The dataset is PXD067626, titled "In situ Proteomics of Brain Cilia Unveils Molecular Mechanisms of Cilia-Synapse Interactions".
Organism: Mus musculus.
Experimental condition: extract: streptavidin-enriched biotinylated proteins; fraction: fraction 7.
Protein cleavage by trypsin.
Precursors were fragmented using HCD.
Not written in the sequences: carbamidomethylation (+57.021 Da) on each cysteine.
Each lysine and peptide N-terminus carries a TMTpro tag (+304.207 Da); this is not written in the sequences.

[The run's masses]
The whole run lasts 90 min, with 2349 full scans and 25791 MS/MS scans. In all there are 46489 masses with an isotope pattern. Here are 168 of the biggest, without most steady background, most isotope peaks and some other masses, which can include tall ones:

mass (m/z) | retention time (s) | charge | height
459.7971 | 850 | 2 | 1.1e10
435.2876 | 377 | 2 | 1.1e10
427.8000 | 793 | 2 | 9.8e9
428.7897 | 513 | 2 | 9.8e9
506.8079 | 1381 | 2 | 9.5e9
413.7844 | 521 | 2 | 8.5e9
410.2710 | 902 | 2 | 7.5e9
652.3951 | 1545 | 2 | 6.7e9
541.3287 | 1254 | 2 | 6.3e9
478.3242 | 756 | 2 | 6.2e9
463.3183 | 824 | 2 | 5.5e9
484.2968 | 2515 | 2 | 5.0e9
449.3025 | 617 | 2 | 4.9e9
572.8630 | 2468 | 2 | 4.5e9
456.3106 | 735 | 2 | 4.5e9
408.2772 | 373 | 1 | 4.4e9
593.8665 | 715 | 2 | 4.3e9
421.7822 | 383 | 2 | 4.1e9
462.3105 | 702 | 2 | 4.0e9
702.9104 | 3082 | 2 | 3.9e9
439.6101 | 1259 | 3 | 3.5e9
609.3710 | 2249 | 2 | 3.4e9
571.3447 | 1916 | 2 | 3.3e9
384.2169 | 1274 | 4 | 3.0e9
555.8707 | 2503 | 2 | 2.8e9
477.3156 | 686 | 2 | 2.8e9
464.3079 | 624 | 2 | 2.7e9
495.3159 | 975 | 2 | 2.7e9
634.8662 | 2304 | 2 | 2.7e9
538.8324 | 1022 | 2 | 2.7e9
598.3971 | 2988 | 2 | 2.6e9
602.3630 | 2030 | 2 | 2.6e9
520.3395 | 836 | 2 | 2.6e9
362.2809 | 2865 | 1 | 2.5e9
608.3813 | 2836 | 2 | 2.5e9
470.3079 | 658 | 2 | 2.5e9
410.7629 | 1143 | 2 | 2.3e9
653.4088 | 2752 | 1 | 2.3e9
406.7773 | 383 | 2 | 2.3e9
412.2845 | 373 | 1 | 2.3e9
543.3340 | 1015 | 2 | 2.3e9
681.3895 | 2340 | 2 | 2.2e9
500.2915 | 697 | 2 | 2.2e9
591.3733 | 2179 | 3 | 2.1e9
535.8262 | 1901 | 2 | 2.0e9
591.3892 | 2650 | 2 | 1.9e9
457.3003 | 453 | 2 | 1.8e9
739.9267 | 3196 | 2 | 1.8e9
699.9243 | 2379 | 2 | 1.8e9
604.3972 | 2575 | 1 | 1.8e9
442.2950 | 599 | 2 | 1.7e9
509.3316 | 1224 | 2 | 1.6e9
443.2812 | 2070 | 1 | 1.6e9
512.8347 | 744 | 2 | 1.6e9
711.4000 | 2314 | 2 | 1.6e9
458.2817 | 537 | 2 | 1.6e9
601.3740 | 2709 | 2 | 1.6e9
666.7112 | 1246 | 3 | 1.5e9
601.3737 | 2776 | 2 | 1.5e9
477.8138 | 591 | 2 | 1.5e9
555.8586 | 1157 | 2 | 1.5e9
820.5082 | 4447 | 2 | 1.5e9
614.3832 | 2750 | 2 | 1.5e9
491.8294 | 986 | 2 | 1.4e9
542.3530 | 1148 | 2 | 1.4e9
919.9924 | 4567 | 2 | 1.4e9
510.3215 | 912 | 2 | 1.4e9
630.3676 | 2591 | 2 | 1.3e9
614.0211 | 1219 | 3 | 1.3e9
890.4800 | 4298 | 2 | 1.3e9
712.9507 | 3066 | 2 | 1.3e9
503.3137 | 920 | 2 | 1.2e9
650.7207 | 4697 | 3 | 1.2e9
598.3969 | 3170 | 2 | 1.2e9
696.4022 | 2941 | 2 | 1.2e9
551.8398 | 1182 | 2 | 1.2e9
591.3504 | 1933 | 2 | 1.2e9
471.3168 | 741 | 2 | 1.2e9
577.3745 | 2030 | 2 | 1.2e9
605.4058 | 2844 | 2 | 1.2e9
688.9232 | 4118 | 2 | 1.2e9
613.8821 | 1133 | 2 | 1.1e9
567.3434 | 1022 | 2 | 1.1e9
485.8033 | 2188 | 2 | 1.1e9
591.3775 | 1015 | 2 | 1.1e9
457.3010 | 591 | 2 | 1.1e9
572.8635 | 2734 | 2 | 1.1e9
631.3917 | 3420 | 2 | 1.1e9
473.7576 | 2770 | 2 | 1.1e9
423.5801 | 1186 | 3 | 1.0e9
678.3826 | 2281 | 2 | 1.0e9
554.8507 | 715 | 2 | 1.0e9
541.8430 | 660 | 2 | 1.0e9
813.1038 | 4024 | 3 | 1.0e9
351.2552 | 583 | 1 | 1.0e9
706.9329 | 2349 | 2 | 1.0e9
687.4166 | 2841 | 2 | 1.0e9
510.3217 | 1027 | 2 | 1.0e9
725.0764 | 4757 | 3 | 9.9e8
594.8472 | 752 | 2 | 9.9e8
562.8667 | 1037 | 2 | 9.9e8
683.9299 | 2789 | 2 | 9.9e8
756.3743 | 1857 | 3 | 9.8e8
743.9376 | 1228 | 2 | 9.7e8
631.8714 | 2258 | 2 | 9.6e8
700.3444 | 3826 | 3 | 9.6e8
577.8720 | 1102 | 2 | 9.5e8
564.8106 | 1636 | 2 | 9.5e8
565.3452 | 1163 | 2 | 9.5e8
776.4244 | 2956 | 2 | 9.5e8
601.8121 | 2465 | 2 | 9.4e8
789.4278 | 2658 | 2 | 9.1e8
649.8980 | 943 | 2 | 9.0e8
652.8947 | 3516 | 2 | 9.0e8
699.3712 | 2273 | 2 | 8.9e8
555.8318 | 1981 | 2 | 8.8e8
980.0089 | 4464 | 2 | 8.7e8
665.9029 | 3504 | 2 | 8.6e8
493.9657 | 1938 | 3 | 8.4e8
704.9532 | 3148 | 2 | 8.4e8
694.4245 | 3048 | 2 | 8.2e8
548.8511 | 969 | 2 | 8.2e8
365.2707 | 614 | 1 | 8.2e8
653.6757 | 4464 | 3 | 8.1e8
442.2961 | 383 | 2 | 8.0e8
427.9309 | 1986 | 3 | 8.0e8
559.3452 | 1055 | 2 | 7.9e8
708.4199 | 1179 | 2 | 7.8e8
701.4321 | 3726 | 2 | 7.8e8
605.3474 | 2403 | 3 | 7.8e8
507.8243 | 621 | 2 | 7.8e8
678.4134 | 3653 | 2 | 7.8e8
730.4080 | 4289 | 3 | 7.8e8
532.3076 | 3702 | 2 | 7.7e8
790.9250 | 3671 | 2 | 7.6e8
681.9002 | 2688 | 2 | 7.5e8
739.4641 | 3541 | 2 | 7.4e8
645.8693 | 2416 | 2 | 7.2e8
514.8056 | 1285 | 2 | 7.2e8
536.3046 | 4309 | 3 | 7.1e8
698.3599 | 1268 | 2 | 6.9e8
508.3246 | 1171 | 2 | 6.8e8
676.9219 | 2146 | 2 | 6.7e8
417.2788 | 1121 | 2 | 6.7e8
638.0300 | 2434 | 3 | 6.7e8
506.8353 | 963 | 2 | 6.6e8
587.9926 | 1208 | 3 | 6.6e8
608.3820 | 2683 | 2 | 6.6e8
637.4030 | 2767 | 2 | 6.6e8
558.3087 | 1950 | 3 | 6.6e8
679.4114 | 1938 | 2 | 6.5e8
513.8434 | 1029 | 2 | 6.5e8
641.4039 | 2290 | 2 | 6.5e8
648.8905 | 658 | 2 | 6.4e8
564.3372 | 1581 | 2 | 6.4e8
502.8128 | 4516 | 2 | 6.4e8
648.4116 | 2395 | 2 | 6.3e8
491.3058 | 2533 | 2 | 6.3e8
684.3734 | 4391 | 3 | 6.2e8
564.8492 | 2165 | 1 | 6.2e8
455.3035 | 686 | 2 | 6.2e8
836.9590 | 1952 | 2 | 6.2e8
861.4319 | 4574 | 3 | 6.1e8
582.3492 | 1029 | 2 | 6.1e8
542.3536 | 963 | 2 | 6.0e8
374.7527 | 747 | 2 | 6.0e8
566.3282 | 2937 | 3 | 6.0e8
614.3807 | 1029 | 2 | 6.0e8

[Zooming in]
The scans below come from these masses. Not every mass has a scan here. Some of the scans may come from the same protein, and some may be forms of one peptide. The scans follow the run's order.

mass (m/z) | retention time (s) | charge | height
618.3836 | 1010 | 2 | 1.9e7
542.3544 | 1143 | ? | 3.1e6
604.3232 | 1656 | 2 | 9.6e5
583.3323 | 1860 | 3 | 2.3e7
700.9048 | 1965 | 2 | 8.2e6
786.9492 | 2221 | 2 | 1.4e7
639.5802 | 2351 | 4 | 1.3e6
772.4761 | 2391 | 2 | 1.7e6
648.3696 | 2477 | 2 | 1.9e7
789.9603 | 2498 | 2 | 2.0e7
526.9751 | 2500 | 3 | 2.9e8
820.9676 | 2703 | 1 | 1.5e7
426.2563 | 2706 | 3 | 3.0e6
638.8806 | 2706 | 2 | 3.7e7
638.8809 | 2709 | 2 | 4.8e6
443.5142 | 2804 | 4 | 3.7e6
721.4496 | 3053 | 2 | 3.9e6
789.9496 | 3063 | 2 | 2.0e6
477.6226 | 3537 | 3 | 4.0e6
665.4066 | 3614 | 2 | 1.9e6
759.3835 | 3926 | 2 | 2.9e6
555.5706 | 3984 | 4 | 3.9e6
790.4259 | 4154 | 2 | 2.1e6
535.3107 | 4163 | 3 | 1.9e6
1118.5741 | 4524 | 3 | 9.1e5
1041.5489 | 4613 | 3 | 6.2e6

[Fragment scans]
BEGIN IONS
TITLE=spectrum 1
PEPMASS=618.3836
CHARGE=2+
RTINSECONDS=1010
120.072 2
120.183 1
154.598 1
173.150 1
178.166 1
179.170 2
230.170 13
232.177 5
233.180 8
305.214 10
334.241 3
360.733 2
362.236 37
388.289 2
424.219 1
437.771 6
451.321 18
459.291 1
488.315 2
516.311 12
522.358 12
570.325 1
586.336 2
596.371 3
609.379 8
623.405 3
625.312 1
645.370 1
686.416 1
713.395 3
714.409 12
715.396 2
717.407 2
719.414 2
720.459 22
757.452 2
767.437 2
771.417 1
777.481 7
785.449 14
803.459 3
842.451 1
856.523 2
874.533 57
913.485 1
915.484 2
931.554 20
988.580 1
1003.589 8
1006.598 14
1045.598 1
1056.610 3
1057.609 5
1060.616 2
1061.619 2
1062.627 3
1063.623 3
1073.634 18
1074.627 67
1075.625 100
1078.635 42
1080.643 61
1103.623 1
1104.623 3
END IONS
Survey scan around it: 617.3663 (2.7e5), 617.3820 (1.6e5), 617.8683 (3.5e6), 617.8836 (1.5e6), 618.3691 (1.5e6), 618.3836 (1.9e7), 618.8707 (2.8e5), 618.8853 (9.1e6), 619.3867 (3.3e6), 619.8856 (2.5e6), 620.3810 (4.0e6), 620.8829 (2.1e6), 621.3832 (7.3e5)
Shortlist:
  GPGPTAK 0.99
Protein: BRO1 domain-containing protein BROX (Brox, Q8K2Q7)
Fragment annotation: 305.21 [tag ion], 334.24 [a1], 360.73 [y4++], 362.24 [b1], 424.22 [int. PGPTA], 437.77 [y6++], 451.32 [y1], 459.29 [b2], 488.32 [a3], 516.31 [b3], 522.36 [y2], 609.38 [p-H2O++], 623.41 [y3], 686.42 [a5], 714.41 [b5], 720.46 [y4], 757.45 [a6], 767.44 [b6-H2O], 777.48 [y5], 785.45 [b6], 856.52 [y6-H2O], 874.53 [y6]

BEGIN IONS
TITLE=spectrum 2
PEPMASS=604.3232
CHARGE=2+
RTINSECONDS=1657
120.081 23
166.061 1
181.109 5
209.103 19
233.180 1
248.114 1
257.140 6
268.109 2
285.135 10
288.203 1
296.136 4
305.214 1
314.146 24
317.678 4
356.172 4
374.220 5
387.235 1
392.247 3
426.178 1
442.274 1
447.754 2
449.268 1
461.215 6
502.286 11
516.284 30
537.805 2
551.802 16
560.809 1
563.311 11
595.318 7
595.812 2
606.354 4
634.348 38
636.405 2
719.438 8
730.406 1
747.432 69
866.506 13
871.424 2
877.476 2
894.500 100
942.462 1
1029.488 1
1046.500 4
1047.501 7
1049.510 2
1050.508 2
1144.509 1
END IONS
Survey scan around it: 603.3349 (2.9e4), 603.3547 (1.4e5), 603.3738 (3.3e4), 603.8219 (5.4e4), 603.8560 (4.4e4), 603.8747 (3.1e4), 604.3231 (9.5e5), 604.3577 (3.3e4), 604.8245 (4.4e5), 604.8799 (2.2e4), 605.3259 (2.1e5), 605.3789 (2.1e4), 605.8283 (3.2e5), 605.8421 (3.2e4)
Shortlist:
  SGNALFHAS 0.99
Protein: Eukaryotic translation initiation factor 3 subunit A (Eif3a, P23116)
Fragment annotation: 120.08 [imm(F)], 181.11 [int. HA-CO], 209.10 [int. HA], 257.14 [int. FH-CO], 285.14 [int. FH], 296.14 [y3-H2O], 305.21 [tag ion], 314.15 [y3], 356.17 [int. FHA], 392.25 [b1], 449.27 [b2], 461.22 [y4], 516.28 [b7++], 551.80 [b8++], 563.31 [b3], 595.32 [p-H2O++], 595.81 [p-NH3++], 606.35 [a4], 634.35 [b4], 719.44 [a5], 730.41 [b5-NH3], 747.43 [b5], 866.51 [a6], 877.48 [b6-NH3], 894.50 [b6]

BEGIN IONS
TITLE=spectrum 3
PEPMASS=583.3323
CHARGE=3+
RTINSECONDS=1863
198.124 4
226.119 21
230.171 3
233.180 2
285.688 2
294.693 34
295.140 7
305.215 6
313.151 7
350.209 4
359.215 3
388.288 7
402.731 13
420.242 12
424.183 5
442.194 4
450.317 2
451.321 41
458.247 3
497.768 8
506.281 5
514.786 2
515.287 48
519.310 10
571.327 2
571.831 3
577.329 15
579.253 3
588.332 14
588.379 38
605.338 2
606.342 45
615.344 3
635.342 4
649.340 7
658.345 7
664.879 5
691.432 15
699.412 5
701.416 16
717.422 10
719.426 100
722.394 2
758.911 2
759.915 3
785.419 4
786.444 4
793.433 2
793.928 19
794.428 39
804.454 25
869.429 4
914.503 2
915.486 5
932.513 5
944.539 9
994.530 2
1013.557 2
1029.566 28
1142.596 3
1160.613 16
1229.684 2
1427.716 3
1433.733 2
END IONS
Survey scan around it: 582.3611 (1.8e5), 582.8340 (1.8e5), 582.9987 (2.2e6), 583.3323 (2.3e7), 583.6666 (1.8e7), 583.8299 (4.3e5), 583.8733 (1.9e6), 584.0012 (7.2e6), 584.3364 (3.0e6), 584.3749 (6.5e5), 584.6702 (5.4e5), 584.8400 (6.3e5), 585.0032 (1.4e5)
Shortlist:
  DVSLPQSEHK 0.99
Protein: Ganglioside-induced differentiation-associated protein 1-like 1 (Gdap1l1, Q8VE33)
Fragment annotation: 198.12 [int. PQ-CO], 226.12 [int. PQ], 294.69 [y2++], 295.14 [int. PQS-H2O], 305.22 [tag ion], 313.15 [int. PQS], 350.21 [y3-H2O++], 359.22 [y3++], 402.73 [y4++], 420.24 [b1], 442.19 [int. PQSE], 451.32 [y1], 458.25 [y5-NH3++], 506.28 [y6-H2O++], 515.29 [y6++], 519.31 [b2], 571.83 [y7++], 577.33 [p-H2O+++], 579.25 [int. PQSEH], 588.33 [b3-H2O], 588.38 [y2], 606.34 [b3], 615.34 [y8++], 649.34 [b9++], 664.88 [y9++], 691.43 [a4], 699.41 [y3-H2O], 701.42 [b4-H2O], 717.42 [y3], 719.43 [b4], 786.44 [y4-H2O], 804.45 [y4], 914.50 [y5-H2O], 915.49 [y5-NH3], 932.51 [y5], 944.54 [b6], 1013.56 [b7-H2O], 1029.57 [y6], 1142.60 [b8-H2O], 1160.61 [b8], 1229.68 [y8]

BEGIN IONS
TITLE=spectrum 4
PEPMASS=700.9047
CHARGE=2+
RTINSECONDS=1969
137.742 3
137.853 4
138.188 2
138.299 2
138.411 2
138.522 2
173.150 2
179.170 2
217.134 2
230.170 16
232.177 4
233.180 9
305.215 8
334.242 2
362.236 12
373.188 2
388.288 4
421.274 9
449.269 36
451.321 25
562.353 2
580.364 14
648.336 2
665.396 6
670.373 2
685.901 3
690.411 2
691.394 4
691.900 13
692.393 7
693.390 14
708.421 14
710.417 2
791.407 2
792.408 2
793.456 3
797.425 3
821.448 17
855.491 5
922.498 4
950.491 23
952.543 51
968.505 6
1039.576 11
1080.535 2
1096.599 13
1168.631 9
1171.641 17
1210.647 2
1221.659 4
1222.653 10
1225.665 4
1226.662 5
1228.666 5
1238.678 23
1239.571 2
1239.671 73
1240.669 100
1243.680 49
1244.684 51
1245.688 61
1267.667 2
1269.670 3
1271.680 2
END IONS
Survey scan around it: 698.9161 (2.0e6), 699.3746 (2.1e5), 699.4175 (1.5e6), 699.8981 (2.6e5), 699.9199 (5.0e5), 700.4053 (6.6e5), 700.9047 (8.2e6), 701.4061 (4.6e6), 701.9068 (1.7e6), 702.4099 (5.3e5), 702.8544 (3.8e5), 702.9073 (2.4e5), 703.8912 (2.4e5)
Shortlist:
  GSPFQEK 0.99
Protein: Cannabinoid receptor 1 (Cnr1, P47746)
Fragment annotation: 305.22 [tag ion], 334.24 [a1], 362.24 [b1], 373.19 [int. PFQ], 421.27 [a2], 449.27 [b2], 451.32 [y1], 562.35 [y2-H2O], 580.36 [y2], 665.40 [a4], 690.41 [y3-H2O], 691.39 [y3-NH3], 691.90 [p-H2O++], 692.39 [p-NH3++], 693.39 [b4], 708.42 [y3], 793.46 [a5], 821.45 [b5], 855.49 [y4], 922.50 [a6], 950.49 [b6], 952.54 [y5], 1039.58 [y6]

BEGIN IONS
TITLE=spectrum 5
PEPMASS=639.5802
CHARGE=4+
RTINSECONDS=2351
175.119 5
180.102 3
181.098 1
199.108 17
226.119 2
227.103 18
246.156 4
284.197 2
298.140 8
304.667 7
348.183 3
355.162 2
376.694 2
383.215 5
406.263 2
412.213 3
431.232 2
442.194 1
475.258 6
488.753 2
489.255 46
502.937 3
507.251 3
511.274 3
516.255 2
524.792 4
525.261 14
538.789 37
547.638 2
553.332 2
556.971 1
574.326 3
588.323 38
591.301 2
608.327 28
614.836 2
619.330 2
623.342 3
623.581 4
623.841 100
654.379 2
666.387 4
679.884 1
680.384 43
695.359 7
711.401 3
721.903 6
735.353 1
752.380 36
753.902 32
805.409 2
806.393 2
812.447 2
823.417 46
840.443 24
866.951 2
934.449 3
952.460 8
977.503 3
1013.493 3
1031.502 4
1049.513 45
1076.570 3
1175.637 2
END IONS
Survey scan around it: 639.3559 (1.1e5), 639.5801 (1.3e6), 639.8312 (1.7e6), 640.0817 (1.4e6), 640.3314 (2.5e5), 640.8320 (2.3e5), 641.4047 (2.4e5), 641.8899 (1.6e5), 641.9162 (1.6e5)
Shortlist:
  TFTGEHVVALM(ox)PEAGSPQHAR 0.99
Protein: Ganglioside-induced differentiation-associated protein 1-like 1 (Gdap1l1, Q8VE33)
Fragment annotation: 175.12 [y1], 199.11 [int. PE-CO], 226.12 [int. PQ], 227.10 [int. PE], 246.16 [y2], 284.20 [int. VAL], 298.14 [int. PEA], 304.67 [y5++], 348.18 [y6++], 355.16 [int. PEAG], 376.69 [y7++], 383.22 [y3], 406.26 [b1], 412.21 [y8++], 431.23 [int. VALM(ox)], 442.19 [int. PEAGS], 489.26 [b6++], 511.27 [y4], 516.26 [y10-H2O++], 525.26 [y10++], 538.79 [b7++], 553.33 [b2], 588.32 [b8++], 591.30 [y5-NH3], 608.33 [y5], 614.84 [b9-H2O++], 623.58 [p-CH4SO++++], 623.84 [b9++], 654.38 [b3], 680.38 [b10++], 695.36 [y6], 711.40 [b4], 735.35 [y7-NH3], 752.38 [y7], 753.90 [b11++], 805.41 [y8-H2O], 806.39 [y8-NH3], 812.45 [a5], 823.42 [y8], 840.44 [b5], 866.95 [b13++], 934.45 [y9-H2O], 952.46 [y9], 977.50 [b6], 1031.50 [y10-H2O], 1049.51 [y10], 1076.57 [b7], 1175.64 [b8]

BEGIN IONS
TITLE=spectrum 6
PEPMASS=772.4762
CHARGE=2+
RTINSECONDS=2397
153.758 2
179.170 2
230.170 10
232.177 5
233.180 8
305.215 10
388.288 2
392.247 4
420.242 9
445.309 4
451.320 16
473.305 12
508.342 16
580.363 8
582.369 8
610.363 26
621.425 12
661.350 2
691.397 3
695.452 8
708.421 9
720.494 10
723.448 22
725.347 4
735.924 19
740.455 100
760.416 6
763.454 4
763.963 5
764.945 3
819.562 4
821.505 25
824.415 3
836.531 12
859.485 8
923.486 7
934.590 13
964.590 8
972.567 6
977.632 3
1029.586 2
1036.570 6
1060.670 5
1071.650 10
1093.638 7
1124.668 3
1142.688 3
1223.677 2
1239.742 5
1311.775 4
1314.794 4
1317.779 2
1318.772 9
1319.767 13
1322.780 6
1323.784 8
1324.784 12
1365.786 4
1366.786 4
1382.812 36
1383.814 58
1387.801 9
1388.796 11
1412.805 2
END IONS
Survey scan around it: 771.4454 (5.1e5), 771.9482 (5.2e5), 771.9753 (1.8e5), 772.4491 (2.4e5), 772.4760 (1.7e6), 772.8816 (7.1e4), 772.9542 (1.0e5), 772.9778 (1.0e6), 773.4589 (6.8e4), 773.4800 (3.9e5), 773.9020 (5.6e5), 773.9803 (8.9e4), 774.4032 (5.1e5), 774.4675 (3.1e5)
Shortlist:
  PAHILQEK 0.99
Protein: Eukaryotic translation initiation factor 3 subunit A (Eif3a, P23116)
Fragment annotation: 305.22 [tag ion], 445.31 [a2], 451.32 [y1], 473.31 [b2], 580.36 [y2], 582.37 [a3], 610.36 [b3], 691.40 [y3-NH3], 695.45 [a4], 708.42 [y3], 723.45 [b4], 763.96 [p-NH3++], 821.51 [y4], 836.53 [b5], 934.59 [y5], 964.59 [b6], 1071.65 [y6], 1093.64 [b7], 1124.67 [y7-H2O], 1142.69 [y7]

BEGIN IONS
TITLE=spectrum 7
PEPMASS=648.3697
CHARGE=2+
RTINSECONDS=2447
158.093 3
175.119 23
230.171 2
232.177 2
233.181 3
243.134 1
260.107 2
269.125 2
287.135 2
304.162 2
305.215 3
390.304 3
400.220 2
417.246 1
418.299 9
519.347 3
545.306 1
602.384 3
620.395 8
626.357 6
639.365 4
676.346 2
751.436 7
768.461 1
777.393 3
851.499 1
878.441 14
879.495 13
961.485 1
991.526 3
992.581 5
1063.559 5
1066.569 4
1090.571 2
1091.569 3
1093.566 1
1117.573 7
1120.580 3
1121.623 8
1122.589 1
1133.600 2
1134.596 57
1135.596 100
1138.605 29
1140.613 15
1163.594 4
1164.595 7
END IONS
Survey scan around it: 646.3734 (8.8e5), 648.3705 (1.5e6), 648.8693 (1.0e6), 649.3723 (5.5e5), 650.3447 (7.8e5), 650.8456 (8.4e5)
Shortlist:
  ITTMQLER 0.99
Protein: Eukaryotic translation initiation factor 3 subunit A (Eif3a, P23116)
Fragment annotation: 158.09 [y1-NH3], 175.12 [y1], 287.14 [y2-NH3], 304.16 [y2], 305.22 [tag ion], 390.30 [a1], 400.22 [y3-NH3], 417.25 [y3], 418.30 [b1], 519.35 [b2], 545.31 [y4], 602.38 [b3-H2O], 620.40 [b3], 639.37 [p-H2O++], 676.35 [y5], 751.44 [b4], 777.39 [y6], 851.50 [a5], 878.44 [y7], 879.50 [b5], 992.58 [b6], 1121.62 [b7]

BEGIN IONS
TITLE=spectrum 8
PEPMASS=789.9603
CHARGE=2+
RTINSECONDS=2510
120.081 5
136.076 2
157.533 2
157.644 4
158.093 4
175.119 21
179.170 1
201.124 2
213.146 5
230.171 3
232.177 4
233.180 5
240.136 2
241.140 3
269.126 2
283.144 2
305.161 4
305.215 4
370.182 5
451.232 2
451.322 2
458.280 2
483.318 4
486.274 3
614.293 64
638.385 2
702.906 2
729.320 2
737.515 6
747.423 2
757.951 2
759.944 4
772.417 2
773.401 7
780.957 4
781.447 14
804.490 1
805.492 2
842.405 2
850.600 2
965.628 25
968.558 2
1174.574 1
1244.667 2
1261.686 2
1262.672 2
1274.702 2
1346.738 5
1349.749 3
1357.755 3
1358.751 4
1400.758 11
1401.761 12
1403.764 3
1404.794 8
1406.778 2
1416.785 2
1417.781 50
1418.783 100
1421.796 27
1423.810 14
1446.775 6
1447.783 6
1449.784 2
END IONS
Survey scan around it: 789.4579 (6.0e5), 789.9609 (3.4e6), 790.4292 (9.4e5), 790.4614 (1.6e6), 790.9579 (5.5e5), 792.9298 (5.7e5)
Shortlist:
  KIDYFER 0.99
Protein: Eukaryotic translation initiation factor 3 subunit A (Eif3a, P23116)
Fragment annotation: 120.08 [imm(F)], 136.08 [imm(Y)], 158.09 [y1-NH3], 175.12 [y1], 305.22 [tag ion], 451.23 [y3], 614.29 [y4], 638.39 [b5++], 702.91 [b6++], 729.32 [y5], 737.52 [b1], 780.96 [p-H2O++], 781.45 [p-NH3++], 842.41 [y6], 850.60 [b2], 965.63 [b3], 1404.79 [b6]

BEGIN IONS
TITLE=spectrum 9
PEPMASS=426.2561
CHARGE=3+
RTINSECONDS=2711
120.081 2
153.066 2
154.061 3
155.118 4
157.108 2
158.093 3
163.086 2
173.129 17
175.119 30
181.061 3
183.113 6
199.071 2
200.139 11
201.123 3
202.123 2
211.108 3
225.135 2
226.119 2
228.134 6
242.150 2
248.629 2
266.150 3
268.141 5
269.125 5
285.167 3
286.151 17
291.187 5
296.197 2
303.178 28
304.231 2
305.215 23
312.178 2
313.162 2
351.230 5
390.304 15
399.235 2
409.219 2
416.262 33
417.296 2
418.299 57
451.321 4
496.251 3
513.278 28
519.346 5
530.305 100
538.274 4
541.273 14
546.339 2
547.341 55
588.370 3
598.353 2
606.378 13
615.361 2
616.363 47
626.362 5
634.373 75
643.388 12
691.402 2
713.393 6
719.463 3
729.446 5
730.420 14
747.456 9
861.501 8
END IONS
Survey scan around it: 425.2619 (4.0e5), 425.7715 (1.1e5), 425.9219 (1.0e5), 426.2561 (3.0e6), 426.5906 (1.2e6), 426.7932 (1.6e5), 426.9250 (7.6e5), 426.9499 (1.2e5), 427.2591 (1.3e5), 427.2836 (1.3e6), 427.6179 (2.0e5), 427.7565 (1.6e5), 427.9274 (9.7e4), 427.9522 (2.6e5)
Shortlist:
  LESLNIQR 0.99
Protein: Eukaryotic translation initiation factor 3 subunit A (Eif3a, P23116)
Fragment annotation: 157.11 [y1-H2O], 158.09 [y1-NH3], 173.13 [int. SL-CO], 175.12 [y1], 183.11 [int. SL-H2O], 200.14 [int. LN-CO], 201.12 [int. SL], 228.13 [int. LN], 242.15 [int. IQ], 285.17 [y2-H2O], 286.15 [y2-NH3], 303.18 [y2], 305.22 [tag ion], 390.30 [a1], 399.24 [y3-NH3], 416.26 [y3], 418.30 [b1], 513.28 [y4-NH3], 519.35 [a2], 530.31 [y4], 547.34 [b2], 606.38 [a3], 616.36 [b3-H2O], 626.36 [y5-NH3], 634.37 [b3], 643.39 [y5], 713.39 [y6-NH3], 719.46 [a4], 729.45 [b4-H2O], 730.42 [y6], 747.46 [b4], 861.50 [b5]

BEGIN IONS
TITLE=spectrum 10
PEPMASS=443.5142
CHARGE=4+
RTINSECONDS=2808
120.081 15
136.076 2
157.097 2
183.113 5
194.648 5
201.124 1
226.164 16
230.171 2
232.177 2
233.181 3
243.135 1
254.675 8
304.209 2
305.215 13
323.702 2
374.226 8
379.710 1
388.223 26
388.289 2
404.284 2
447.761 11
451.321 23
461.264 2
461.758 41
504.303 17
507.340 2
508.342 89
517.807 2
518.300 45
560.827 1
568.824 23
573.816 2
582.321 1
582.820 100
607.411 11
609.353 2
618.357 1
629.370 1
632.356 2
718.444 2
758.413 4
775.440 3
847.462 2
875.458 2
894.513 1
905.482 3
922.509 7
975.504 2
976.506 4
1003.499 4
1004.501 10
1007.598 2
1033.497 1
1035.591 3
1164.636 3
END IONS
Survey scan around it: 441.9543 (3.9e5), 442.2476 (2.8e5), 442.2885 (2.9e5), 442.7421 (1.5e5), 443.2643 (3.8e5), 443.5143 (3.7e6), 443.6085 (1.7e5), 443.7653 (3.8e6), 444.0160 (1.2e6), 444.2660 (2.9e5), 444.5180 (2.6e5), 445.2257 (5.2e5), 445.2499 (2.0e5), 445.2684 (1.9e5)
Shortlist:
  RANEFLEVGK 0.99
Protein: Eukaryotic translation initiation factor 3 subunit A (Eif3a, P23116)
Fragment annotation: 120.08 [imm(F)], 157.10 [int. VG], 226.16 [y1++], 243.14 [int. LE], 254.68 [y2++], 304.21 [y3++], 305.22 [tag ion], 323.70 [b3++], 379.71 [b4-NH3++], 388.22 [b4++], 451.32 [y1], 461.76 [b5++], 508.34 [y2], 518.30 [b6++], 573.82 [b7-H2O++], 582.82 [b7++], 607.41 [y3], 629.37 [b3-NH3], 632.36 [b8++], 718.44 [y4-H2O], 758.41 [b4-NH3], 775.44 [b4], 894.51 [a5], 905.48 [b5-NH3], 922.51 [b5], 1007.60 [a6], 1035.59 [b6], 1164.64 [b7]

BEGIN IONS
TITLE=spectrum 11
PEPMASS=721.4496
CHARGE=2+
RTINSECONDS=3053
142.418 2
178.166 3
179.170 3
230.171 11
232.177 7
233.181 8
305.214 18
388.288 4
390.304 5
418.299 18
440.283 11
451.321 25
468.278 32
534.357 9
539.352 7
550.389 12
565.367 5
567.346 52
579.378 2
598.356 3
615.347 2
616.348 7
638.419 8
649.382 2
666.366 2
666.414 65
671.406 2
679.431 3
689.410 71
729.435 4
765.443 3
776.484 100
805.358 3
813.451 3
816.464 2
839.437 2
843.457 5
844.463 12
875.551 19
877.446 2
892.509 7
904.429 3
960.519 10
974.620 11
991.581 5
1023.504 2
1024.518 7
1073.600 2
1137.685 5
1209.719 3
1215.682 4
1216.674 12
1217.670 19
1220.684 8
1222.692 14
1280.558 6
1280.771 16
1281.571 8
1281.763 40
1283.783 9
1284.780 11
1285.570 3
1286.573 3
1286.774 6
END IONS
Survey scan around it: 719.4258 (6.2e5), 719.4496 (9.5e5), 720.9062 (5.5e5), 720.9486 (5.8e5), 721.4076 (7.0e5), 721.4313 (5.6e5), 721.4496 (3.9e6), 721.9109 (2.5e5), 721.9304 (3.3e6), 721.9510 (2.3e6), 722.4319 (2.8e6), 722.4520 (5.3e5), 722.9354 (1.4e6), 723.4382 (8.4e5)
Shortlist:
  YVVPEVK 0.99
Protein: Eukaryotic translation initiation factor 3 subunit A (Eif3a, P23116)
Fragment annotation: 305.21 [tag ion], 440.28 [a1], 451.32 [y1], 468.28 [b1], 539.35 [a2], 550.39 [y2], 567.35 [b2], 638.42 [a3], 666.41 [b3], 679.43 [y3], 776.48 [y4], 875.55 [y5], 892.51 [b5], 974.62 [y6], 991.58 [b6]

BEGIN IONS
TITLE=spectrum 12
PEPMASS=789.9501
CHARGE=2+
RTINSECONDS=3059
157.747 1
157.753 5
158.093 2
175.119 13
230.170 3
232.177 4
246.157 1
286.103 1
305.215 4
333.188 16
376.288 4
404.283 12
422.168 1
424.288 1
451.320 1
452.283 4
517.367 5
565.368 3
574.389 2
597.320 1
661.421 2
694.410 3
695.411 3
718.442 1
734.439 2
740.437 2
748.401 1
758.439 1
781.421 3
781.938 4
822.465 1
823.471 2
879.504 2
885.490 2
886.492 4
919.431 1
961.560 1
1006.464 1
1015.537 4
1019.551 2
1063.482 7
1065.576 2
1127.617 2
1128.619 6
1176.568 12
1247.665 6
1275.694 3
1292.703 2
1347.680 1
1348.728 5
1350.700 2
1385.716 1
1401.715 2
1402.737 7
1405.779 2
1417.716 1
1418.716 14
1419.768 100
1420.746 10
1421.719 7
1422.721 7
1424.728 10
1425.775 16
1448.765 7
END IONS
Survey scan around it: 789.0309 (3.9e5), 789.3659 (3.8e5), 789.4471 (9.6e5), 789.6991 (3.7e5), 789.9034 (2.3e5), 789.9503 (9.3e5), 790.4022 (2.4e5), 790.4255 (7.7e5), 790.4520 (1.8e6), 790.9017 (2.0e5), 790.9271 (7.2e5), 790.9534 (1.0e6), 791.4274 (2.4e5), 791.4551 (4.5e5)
Shortlist:
  FLEQQNQVLR 0.90
Protein: Keratin, type II cytoskeletal 2 epidermal (Krt2, Q3TTY5) (or a close relative), a common contaminant
Fragment annotation: 158.09 [y1-NH3], 175.12 [y1], 305.22 [tag ion], 424.29 [a1], 452.28 [b1], 565.37 [b2], 694.41 [b3], 822.47 [b4], 885.49 [y7], 1127.62 [y9]

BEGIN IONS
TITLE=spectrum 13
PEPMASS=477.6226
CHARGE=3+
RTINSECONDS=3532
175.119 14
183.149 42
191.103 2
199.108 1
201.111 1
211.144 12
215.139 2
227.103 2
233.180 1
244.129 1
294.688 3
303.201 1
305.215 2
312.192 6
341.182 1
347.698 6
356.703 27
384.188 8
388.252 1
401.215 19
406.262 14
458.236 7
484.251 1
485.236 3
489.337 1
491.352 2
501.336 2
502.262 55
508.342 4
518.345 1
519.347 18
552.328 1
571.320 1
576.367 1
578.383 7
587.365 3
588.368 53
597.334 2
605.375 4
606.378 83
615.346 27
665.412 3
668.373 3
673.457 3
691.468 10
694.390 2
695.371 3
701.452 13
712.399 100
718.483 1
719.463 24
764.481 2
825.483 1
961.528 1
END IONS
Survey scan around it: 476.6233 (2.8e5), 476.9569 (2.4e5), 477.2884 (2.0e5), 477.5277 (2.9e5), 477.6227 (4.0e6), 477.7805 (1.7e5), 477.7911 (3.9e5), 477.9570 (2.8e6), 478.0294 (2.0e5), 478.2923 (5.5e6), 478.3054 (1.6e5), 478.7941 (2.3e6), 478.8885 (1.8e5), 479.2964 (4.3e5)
Shortlist:
  TLSIPITPER 0.99
Protein: Eukaryotic translation initiation factor 3 subunit A (Eif3a, P23116)
Fragment annotation: 175.12 [y1], 183.15 [int. IP-CO], 199.11 [int. TP], 201.11 [y3++], 211.14 [int. IP], 215.14 [int. IT], 227.10 [int. PE], 305.22 [tag ion], 312.19 [int. PIT], 347.70 [y6-H2O++], 356.70 [y6++], 384.19 [y3-NH3], 401.22 [y3], 406.26 [b1], 484.25 [y4-H2O], 485.24 [y4-NH3], 491.35 [a2], 501.34 [b2-H2O], 502.26 [y4], 519.35 [b2], 578.38 [a3], 588.37 [b3-H2O], 597.33 [y5-H2O], 606.38 [b3], 615.35 [y5], 691.47 [a4], 694.39 [y6-H2O], 695.37 [y6-NH3], 701.45 [b4-H2O], 712.40 [y6], 719.46 [b4], 825.48 [y7]

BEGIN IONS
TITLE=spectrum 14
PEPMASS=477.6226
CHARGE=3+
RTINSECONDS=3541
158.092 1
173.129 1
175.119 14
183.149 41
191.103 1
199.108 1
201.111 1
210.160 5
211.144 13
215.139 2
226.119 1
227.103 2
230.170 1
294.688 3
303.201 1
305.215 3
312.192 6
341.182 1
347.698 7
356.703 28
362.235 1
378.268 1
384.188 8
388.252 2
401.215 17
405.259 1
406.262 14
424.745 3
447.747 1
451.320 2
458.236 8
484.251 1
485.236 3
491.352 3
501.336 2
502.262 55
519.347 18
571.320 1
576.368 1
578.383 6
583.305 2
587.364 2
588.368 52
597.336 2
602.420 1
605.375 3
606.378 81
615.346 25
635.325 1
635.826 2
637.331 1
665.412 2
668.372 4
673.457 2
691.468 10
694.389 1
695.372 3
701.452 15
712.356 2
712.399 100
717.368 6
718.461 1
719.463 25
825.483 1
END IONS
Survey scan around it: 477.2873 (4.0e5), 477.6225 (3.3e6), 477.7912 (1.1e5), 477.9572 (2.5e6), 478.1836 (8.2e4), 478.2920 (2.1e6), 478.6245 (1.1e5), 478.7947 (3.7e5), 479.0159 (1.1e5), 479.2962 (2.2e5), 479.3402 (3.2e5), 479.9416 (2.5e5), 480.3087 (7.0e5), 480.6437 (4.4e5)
Same precursor as scan 13 and at about the same time. Shared peaks include that scan's y1, y3, y3++, y4, y5, y6, y6++ and y7.
Shortlist:
  TLSIPITPER 0.99
Protein: Eukaryotic translation initiation factor 3 subunit A (Eif3a, P23116)
Fragment annotation: 158.09 [y1-NH3], 175.12 [y1], 183.15 [int. IP-CO], 199.11 [int. TP], 201.11 [y3++], 211.14 [int. IP], 215.14 [int. IT], 227.10 [int. PE], 305.22 [tag ion], 312.19 [int. PIT], 347.70 [y6-H2O++], 356.70 [y6++], 378.27 [a1], 384.19 [y3-NH3], 401.22 [y3], 406.26 [b1], 484.25 [y4-H2O], 485.24 [y4-NH3], 491.35 [a2], 501.34 [b2-H2O], 502.26 [y4], 519.35 [b2], 578.38 [a3], 588.37 [b3-H2O], 597.34 [y5-H2O], 606.38 [b3], 615.35 [y5], 691.47 [a4], 694.39 [y6-H2O], 695.37 [y6-NH3], 701.45 [b4-H2O], 712.40 [y6], 719.46 [b4], 825.48 [y7]

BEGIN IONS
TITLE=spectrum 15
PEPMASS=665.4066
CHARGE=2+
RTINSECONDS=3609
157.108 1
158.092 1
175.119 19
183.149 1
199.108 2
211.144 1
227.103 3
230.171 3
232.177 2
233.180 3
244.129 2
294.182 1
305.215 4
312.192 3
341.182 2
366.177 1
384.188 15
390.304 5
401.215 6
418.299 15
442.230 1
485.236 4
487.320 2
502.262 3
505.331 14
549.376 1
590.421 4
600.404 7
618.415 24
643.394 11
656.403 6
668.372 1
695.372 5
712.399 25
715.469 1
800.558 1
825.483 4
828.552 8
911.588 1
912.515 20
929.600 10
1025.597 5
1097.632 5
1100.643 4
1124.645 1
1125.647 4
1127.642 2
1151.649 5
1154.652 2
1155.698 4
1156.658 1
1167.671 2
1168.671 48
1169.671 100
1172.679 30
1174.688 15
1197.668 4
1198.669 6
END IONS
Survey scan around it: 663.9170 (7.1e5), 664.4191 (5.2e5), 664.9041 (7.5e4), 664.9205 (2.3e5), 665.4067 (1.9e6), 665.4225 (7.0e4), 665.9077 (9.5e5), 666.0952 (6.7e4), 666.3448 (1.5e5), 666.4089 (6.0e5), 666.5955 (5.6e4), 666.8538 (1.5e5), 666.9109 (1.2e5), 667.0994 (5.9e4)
Compared with scan 13, this peptide measures about 101.05 Da lighter. Shared peaks include that scan's y1, y3, y4, y6 and y7. Shifted by that mass: that scan's b2 to 418.30 (b1 here), b3 to 505.33 (b2 here), b4 to 618.42 (b3 here).
Shortlist:
  LSIPITPER 0.99
Protein: Eukaryotic translation initiation factor 3 subunit A (Eif3a, P23116)
Fragment annotation: 157.11 [y1-H2O], 158.09 [y1-NH3], 175.12 [y1], 183.15 [int. IP-CO], 199.11 [int. TP], 211.14 [int. IP], 227.10 [int. PE], 294.18 [int. PIT-H2O], 305.22 [tag ion], 312.19 [int. PIT], 384.19 [y3-NH3], 390.30 [a1], 401.22 [y3], 418.30 [b1], 485.24 [y4-NH3], 487.32 [b2-H2O], 502.26 [y4], 505.33 [b2], 590.42 [a3], 600.40 [b3-H2O], 618.42 [b3], 656.40 [p-H2O++], 695.37 [y6-NH3], 712.40 [y6], 715.47 [b4], 800.56 [a5], 825.48 [y7], 828.55 [b5], 911.59 [b6-H2O], 912.52 [y8], 929.60 [b6], 1155.70 [b8]

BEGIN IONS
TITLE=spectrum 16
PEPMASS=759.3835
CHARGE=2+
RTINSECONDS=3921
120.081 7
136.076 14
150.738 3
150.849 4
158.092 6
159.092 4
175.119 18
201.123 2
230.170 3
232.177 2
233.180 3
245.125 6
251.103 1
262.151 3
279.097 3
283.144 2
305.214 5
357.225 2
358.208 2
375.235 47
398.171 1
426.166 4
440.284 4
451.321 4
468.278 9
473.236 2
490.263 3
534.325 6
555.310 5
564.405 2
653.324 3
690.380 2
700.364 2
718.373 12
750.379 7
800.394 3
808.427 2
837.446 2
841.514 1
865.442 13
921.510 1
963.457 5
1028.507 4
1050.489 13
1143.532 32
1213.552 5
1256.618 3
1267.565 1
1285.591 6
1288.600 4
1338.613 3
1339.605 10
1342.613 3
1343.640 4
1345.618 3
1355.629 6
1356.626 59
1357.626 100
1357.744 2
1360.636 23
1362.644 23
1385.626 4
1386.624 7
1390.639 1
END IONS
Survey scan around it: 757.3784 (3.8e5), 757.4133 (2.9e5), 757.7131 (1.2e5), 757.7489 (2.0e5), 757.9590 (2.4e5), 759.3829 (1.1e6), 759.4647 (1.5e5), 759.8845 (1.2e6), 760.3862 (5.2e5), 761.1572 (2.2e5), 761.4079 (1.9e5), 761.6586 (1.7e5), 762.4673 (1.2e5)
Shortlist:
  YSYFYDLSR 0.99
Protein: Neuroblastoma amplified sequence (Nbas, E9Q411)
Fragment annotation: 120.08 [imm(F)], 136.08 [imm(Y)], 158.09 [y1-NH3], 175.12 [y1], 201.12 [int. LS], 245.13 [y2-NH3], 251.10 [int. SY], 262.15 [y2], 279.10 [int. YD], 305.21 [tag ion], 357.23 [y3-H2O], 358.21 [y3-NH3], 375.24 [y3], 398.17 [int. SYF], 426.17 [int. FYD], 440.28 [a1], 468.28 [b1], 473.24 [y4-NH3], 490.26 [y4], 555.31 [b2], 653.32 [y5], 690.38 [a3], 700.36 [b3-H2O], 718.37 [b3], 750.38 [p-H2O++], 800.39 [y6], 837.45 [a4], 865.44 [b4], 963.46 [y7], 1028.51 [b5], 1050.49 [y8], 1143.53 [b6], 1256.62 [b7], 1343.64 [b8]

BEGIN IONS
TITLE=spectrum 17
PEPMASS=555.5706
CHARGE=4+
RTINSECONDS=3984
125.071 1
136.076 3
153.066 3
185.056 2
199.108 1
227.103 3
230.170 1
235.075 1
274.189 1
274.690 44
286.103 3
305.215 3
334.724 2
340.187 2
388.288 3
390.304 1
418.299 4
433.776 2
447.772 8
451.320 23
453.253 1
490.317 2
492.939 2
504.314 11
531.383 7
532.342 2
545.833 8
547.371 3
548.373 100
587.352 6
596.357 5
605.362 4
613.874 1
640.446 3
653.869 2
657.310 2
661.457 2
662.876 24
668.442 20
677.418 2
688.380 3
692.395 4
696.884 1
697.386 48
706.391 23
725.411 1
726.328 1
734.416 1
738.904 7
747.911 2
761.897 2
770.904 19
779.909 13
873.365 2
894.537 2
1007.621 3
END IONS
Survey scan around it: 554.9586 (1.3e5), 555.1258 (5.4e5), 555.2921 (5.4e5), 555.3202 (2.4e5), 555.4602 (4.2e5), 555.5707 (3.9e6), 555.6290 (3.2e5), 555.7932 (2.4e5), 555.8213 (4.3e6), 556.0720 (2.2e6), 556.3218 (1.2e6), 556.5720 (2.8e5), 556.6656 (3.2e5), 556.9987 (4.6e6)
Shortlist:
  ILHPELTTDSM(ox)IPK 0.99
Protein: Ganglioside-induced differentiation-associated protein 1-like 1 (Gdap1l1, Q8VE33)
Fragment annotation: 199.11 [int. PE-CO], 227.10 [int. PE], 235.08 [int. SM(ox)], 274.69 [y2++], 305.22 [tag ion], 334.72 [b3++], 340.19 [int. PEL], 390.30 [a1], 418.30 [b1], 447.77 [b5++], 451.32 [y1], 504.31 [b6++], 531.38 [b2], 545.83 [b7-H2O++], 548.37 [y2], 596.36 [b8-H2O++], 605.36 [b8++], 640.45 [a3], 653.87 [b9-H2O++], 657.31 [int. PELTTD], 661.46 [y3], 662.88 [b9++], 668.44 [b3], 697.39 [b10-H2O++], 706.39 [b10++], 770.90 [b11-H2O++], 779.91 [b11++], 894.54 [b5], 1007.62 [b6]

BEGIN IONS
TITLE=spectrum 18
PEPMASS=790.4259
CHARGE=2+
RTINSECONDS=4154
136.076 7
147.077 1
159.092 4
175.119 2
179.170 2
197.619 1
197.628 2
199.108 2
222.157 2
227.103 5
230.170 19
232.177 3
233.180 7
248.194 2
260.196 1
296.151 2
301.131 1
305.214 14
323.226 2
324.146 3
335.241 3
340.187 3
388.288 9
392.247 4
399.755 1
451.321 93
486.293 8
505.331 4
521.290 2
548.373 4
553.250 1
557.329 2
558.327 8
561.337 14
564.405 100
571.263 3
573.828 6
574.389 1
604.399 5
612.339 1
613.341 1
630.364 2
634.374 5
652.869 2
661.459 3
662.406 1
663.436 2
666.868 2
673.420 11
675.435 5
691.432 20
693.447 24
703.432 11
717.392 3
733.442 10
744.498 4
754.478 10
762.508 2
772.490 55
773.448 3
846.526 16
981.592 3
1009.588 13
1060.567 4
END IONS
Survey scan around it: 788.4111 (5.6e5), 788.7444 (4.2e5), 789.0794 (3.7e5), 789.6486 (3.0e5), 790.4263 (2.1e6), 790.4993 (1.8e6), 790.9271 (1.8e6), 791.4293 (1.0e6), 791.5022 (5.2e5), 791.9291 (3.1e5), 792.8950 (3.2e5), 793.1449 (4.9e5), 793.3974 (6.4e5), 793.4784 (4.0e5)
Shortlist:
  ESLVLYHWTQ 0.85
  something unlisted 0.15
Protein: Ganglioside-induced differentiation-associated protein 1-like 1 (Gdap1l1, Q8VE33)
Fragment annotation: 136.08 [imm(Y)], 147.08 [y1], 159.09 [imm(W)], 305.21 [tag ion], 521.29 [b2], 553.25 [y4-H2O], 571.26 [y4], 573.83 [b7++], 634.37 [b3], 666.87 [b8++], 717.39 [b9++], 733.44 [b4], 846.53 [b5], 981.59 [a6], 1009.59 [b6]

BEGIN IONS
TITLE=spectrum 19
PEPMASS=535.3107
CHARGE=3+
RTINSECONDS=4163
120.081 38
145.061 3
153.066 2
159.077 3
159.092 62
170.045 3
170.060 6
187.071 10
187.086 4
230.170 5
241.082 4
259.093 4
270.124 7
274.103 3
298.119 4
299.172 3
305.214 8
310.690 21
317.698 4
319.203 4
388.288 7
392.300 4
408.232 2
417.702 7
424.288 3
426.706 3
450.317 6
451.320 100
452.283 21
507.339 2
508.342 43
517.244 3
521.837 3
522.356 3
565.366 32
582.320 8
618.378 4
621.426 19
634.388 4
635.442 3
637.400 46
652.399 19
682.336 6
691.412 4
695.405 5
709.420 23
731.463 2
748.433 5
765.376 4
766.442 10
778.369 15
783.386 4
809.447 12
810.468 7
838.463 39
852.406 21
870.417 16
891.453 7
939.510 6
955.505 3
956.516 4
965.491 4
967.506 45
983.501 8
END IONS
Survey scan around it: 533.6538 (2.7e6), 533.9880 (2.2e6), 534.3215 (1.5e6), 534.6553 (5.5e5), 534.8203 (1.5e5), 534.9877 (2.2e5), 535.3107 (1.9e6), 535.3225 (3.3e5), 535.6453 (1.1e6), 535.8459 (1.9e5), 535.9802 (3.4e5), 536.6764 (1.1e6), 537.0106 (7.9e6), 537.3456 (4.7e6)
Shortlist:
  DDFTSIIGK 0.99
Protein: Neuroblastoma amplified sequence (Nbas, E9Q411)
Fragment annotation: 120.08 [imm(F)], 305.21 [tag ion], 451.32 [y1], 508.34 [y2], 621.43 [y3], 682.34 [b3], 765.38 [b4-H2O], 783.39 [b4], 852.41 [b5-H2O], 870.42 [b5], 955.51 [a6], 965.49 [b6-H2O], 983.50 [b6]

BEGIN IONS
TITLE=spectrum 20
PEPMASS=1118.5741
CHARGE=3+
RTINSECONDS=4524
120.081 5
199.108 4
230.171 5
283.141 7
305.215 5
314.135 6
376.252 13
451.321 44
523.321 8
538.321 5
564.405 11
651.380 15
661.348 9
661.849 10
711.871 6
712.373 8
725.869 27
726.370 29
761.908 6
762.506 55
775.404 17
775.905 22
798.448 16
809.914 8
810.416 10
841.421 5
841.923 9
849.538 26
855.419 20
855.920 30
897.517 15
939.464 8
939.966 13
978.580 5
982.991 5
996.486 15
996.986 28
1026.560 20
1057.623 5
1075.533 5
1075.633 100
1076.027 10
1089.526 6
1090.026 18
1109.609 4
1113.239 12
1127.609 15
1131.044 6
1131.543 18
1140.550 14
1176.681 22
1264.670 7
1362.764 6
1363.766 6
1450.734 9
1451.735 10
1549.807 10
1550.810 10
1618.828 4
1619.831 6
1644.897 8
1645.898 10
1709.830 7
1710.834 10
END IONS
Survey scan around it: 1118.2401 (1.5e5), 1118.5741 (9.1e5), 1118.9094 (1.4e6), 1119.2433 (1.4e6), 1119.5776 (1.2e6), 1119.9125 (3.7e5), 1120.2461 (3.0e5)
Shortlist:
  AFQFVETHGEVCPANWTPESPTIK 0.99
Protein: Thioredoxin-dependent peroxide reductase, mitochondrial (Prdx3, P20108)
Fragment annotation: 120.08 [imm(F)], 199.11 [int. TP], 283.14 [int. PAN], 305.22 [tag ion], 314.14 [int. PES], 376.25 [b1], 451.32 [y1], 523.32 [b2], 538.32 [y7++], 564.41 [y2], 651.38 [b3], 661.35 [b9++], 661.85 [b9++ isotope], 725.87 [b10++], 726.37 [b10++ isotope], 762.51 [y4], 775.40 [b11++], 775.91 [b11++ isotope], 798.45 [b4], 849.54 [y5], 855.42 [b12++], 855.92 [b12++ isotope], 897.52 [b5], 939.46 [b14++], 939.97 [b14++ isotope], 978.58 [y6], 996.49 [b15++], 996.99 [b15++ isotope], 1026.56 [b6], 1057.62 [y7-H2O], 1075.63 [y7], 1089.53 [b16++], 1127.61 [b7], 1131.04 [b17-H2O++], 1131.54 [b17-NH3++], 1176.68 [y8], 1264.67 [b8], 1362.76 [y9], 1363.77 [y9 isotope], 1450.73 [b10], 1451.74 [b10 isotope], 1549.81 [b11], 1550.81 [b11 isotope], 1644.90 [y12], 1645.90 [y12 isotope], 1709.83 [b12], 1710.83 [b12 isotope]

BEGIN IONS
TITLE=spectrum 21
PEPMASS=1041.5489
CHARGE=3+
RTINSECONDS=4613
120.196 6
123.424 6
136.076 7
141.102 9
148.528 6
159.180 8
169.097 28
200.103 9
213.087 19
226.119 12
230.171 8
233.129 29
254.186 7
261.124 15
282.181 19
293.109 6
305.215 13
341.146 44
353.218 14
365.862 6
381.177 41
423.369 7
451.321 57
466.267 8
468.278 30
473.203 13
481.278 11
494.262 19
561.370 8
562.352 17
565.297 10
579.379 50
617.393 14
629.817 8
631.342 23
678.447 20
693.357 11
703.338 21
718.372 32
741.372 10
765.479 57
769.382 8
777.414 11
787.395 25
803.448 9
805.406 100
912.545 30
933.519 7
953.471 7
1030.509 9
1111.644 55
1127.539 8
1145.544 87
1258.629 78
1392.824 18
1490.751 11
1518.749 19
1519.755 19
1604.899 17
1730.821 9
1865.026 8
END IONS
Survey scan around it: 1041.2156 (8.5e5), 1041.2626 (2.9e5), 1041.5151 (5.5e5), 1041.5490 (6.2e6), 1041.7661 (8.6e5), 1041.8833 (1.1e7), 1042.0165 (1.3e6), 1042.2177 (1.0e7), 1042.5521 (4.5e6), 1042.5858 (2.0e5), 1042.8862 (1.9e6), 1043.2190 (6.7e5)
Shortlist:
  YYSSPQDLPYPDPAIAQFSVQK 0.99
Protein: Heat shock 70 kDa protein 4 (Hspa4, Q61316)
Fragment annotation: 136.08 [imm(Y)], 141.10 [int. PA-CO], 169.10 [int. PA], 200.10 [int. AQ], 213.09 [int. PD], 226.12 [int. PQ], 233.13 [int. PY-CO], 261.12 [int. PY], 282.18 [int. PAI], 305.22 [tag ion], 341.15 [int. PQD], 353.22 [int. PAIA], 381.18 [int. PDPA], 451.32 [y1], 468.28 [b1], 473.20 [int. PYPD], 481.28 [int. PAIAQ], 494.26 [int. PDPAI], 561.37 [y2-H2O], 562.35 [y2-NH3], 565.30 [int. PDPAIA], 579.38 [y2], 631.34 [b2], 678.45 [y3], 718.37 [b3], 765.48 [y4], 777.41 [a4], 787.40 [b4-H2O], 805.41 [b4], 912.55 [y5], 1030.51 [b6], 1111.64 [y7], 1127.54 [b7-H2O], 1145.54 [b7], 1258.63 [b8], 1392.82 [y10], 1490.75 [a10], 1518.75 [b10], 1519.76 [b10 isotope], 1604.90 [y12], 1730.82 [b12], 1865.03 [y14]

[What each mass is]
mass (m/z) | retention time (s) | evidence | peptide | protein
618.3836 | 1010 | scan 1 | GPGPTAK | Brox
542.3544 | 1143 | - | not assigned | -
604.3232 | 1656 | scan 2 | SGNALFHAS | Eif3a
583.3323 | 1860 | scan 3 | DVSLPQSEHK | Gdap1l1
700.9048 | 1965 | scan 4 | GSPFQEK | Cnr1
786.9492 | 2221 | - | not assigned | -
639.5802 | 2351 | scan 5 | TFTGEHVVALM(ox)PEAGSPQHAR | Gdap1l1
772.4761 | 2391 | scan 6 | PAHILQEK | Eif3a
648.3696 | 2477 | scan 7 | ITTMQLER | Eif3a
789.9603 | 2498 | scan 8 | KIDYFER | Eif3a
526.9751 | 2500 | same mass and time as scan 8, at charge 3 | KIDYFER | Eif3a
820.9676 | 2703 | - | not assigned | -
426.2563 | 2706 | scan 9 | LESLNIQR | Eif3a
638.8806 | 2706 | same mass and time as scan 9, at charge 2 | LESLNIQR | Eif3a
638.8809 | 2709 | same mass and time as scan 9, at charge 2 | LESLNIQR | Eif3a
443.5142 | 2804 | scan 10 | RANEFLEVGK | Eif3a
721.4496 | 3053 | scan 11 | YVVPEVK | Eif3a
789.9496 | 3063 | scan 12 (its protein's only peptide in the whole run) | FLEQQNQVLR | Krt2 (or a close relative), a contaminant (rests on one peptide)
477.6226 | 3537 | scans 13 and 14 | TLSIPITPER | Eif3a
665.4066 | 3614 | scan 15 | LSIPITPER | Eif3a
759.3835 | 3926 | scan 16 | YSYFYDLSR | Nbas
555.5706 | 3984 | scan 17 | ILHPELTTDSM(ox)IPK | Gdap1l1
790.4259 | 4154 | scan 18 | ESLVLYHWTQ | Gdap1l1
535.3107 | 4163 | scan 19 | DDFTSIIGK | Nbas
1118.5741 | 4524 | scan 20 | AFQFVETHGEVCPANWTPESPTIK | Prdx3
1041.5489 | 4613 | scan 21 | YYSSPQDLPYPDPAIAQFSVQK | Hspa4

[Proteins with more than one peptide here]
- Scans 2, 6, 7, 8, 9, 10, 11, 13, 14 and 15: 9 peptides of Eukaryotic translation initiation factor 3 subunit A (Eif3a, P23116). These scans cover residues 14-23, 286-294, 326-335, 382-388, 539-546, 582-589, 694-700 and 733-740 of its 1344 residues.
- Scans 3, 5, 17 and 18: 4 peptides of Ganglioside-induced differentiation-associated protein 1-like 1 (Gdap1l1, Q8VE33). These scans cover residues 45-54, 79-88, 124-144 and 165-178 of its 370 residues.
- Scans 16 and 19: 2 peptides of Neuroblastoma amplified sequence (Nbas, E9Q411). These scans cover residues 115-123 and 1972-1980 of its 2356 residues.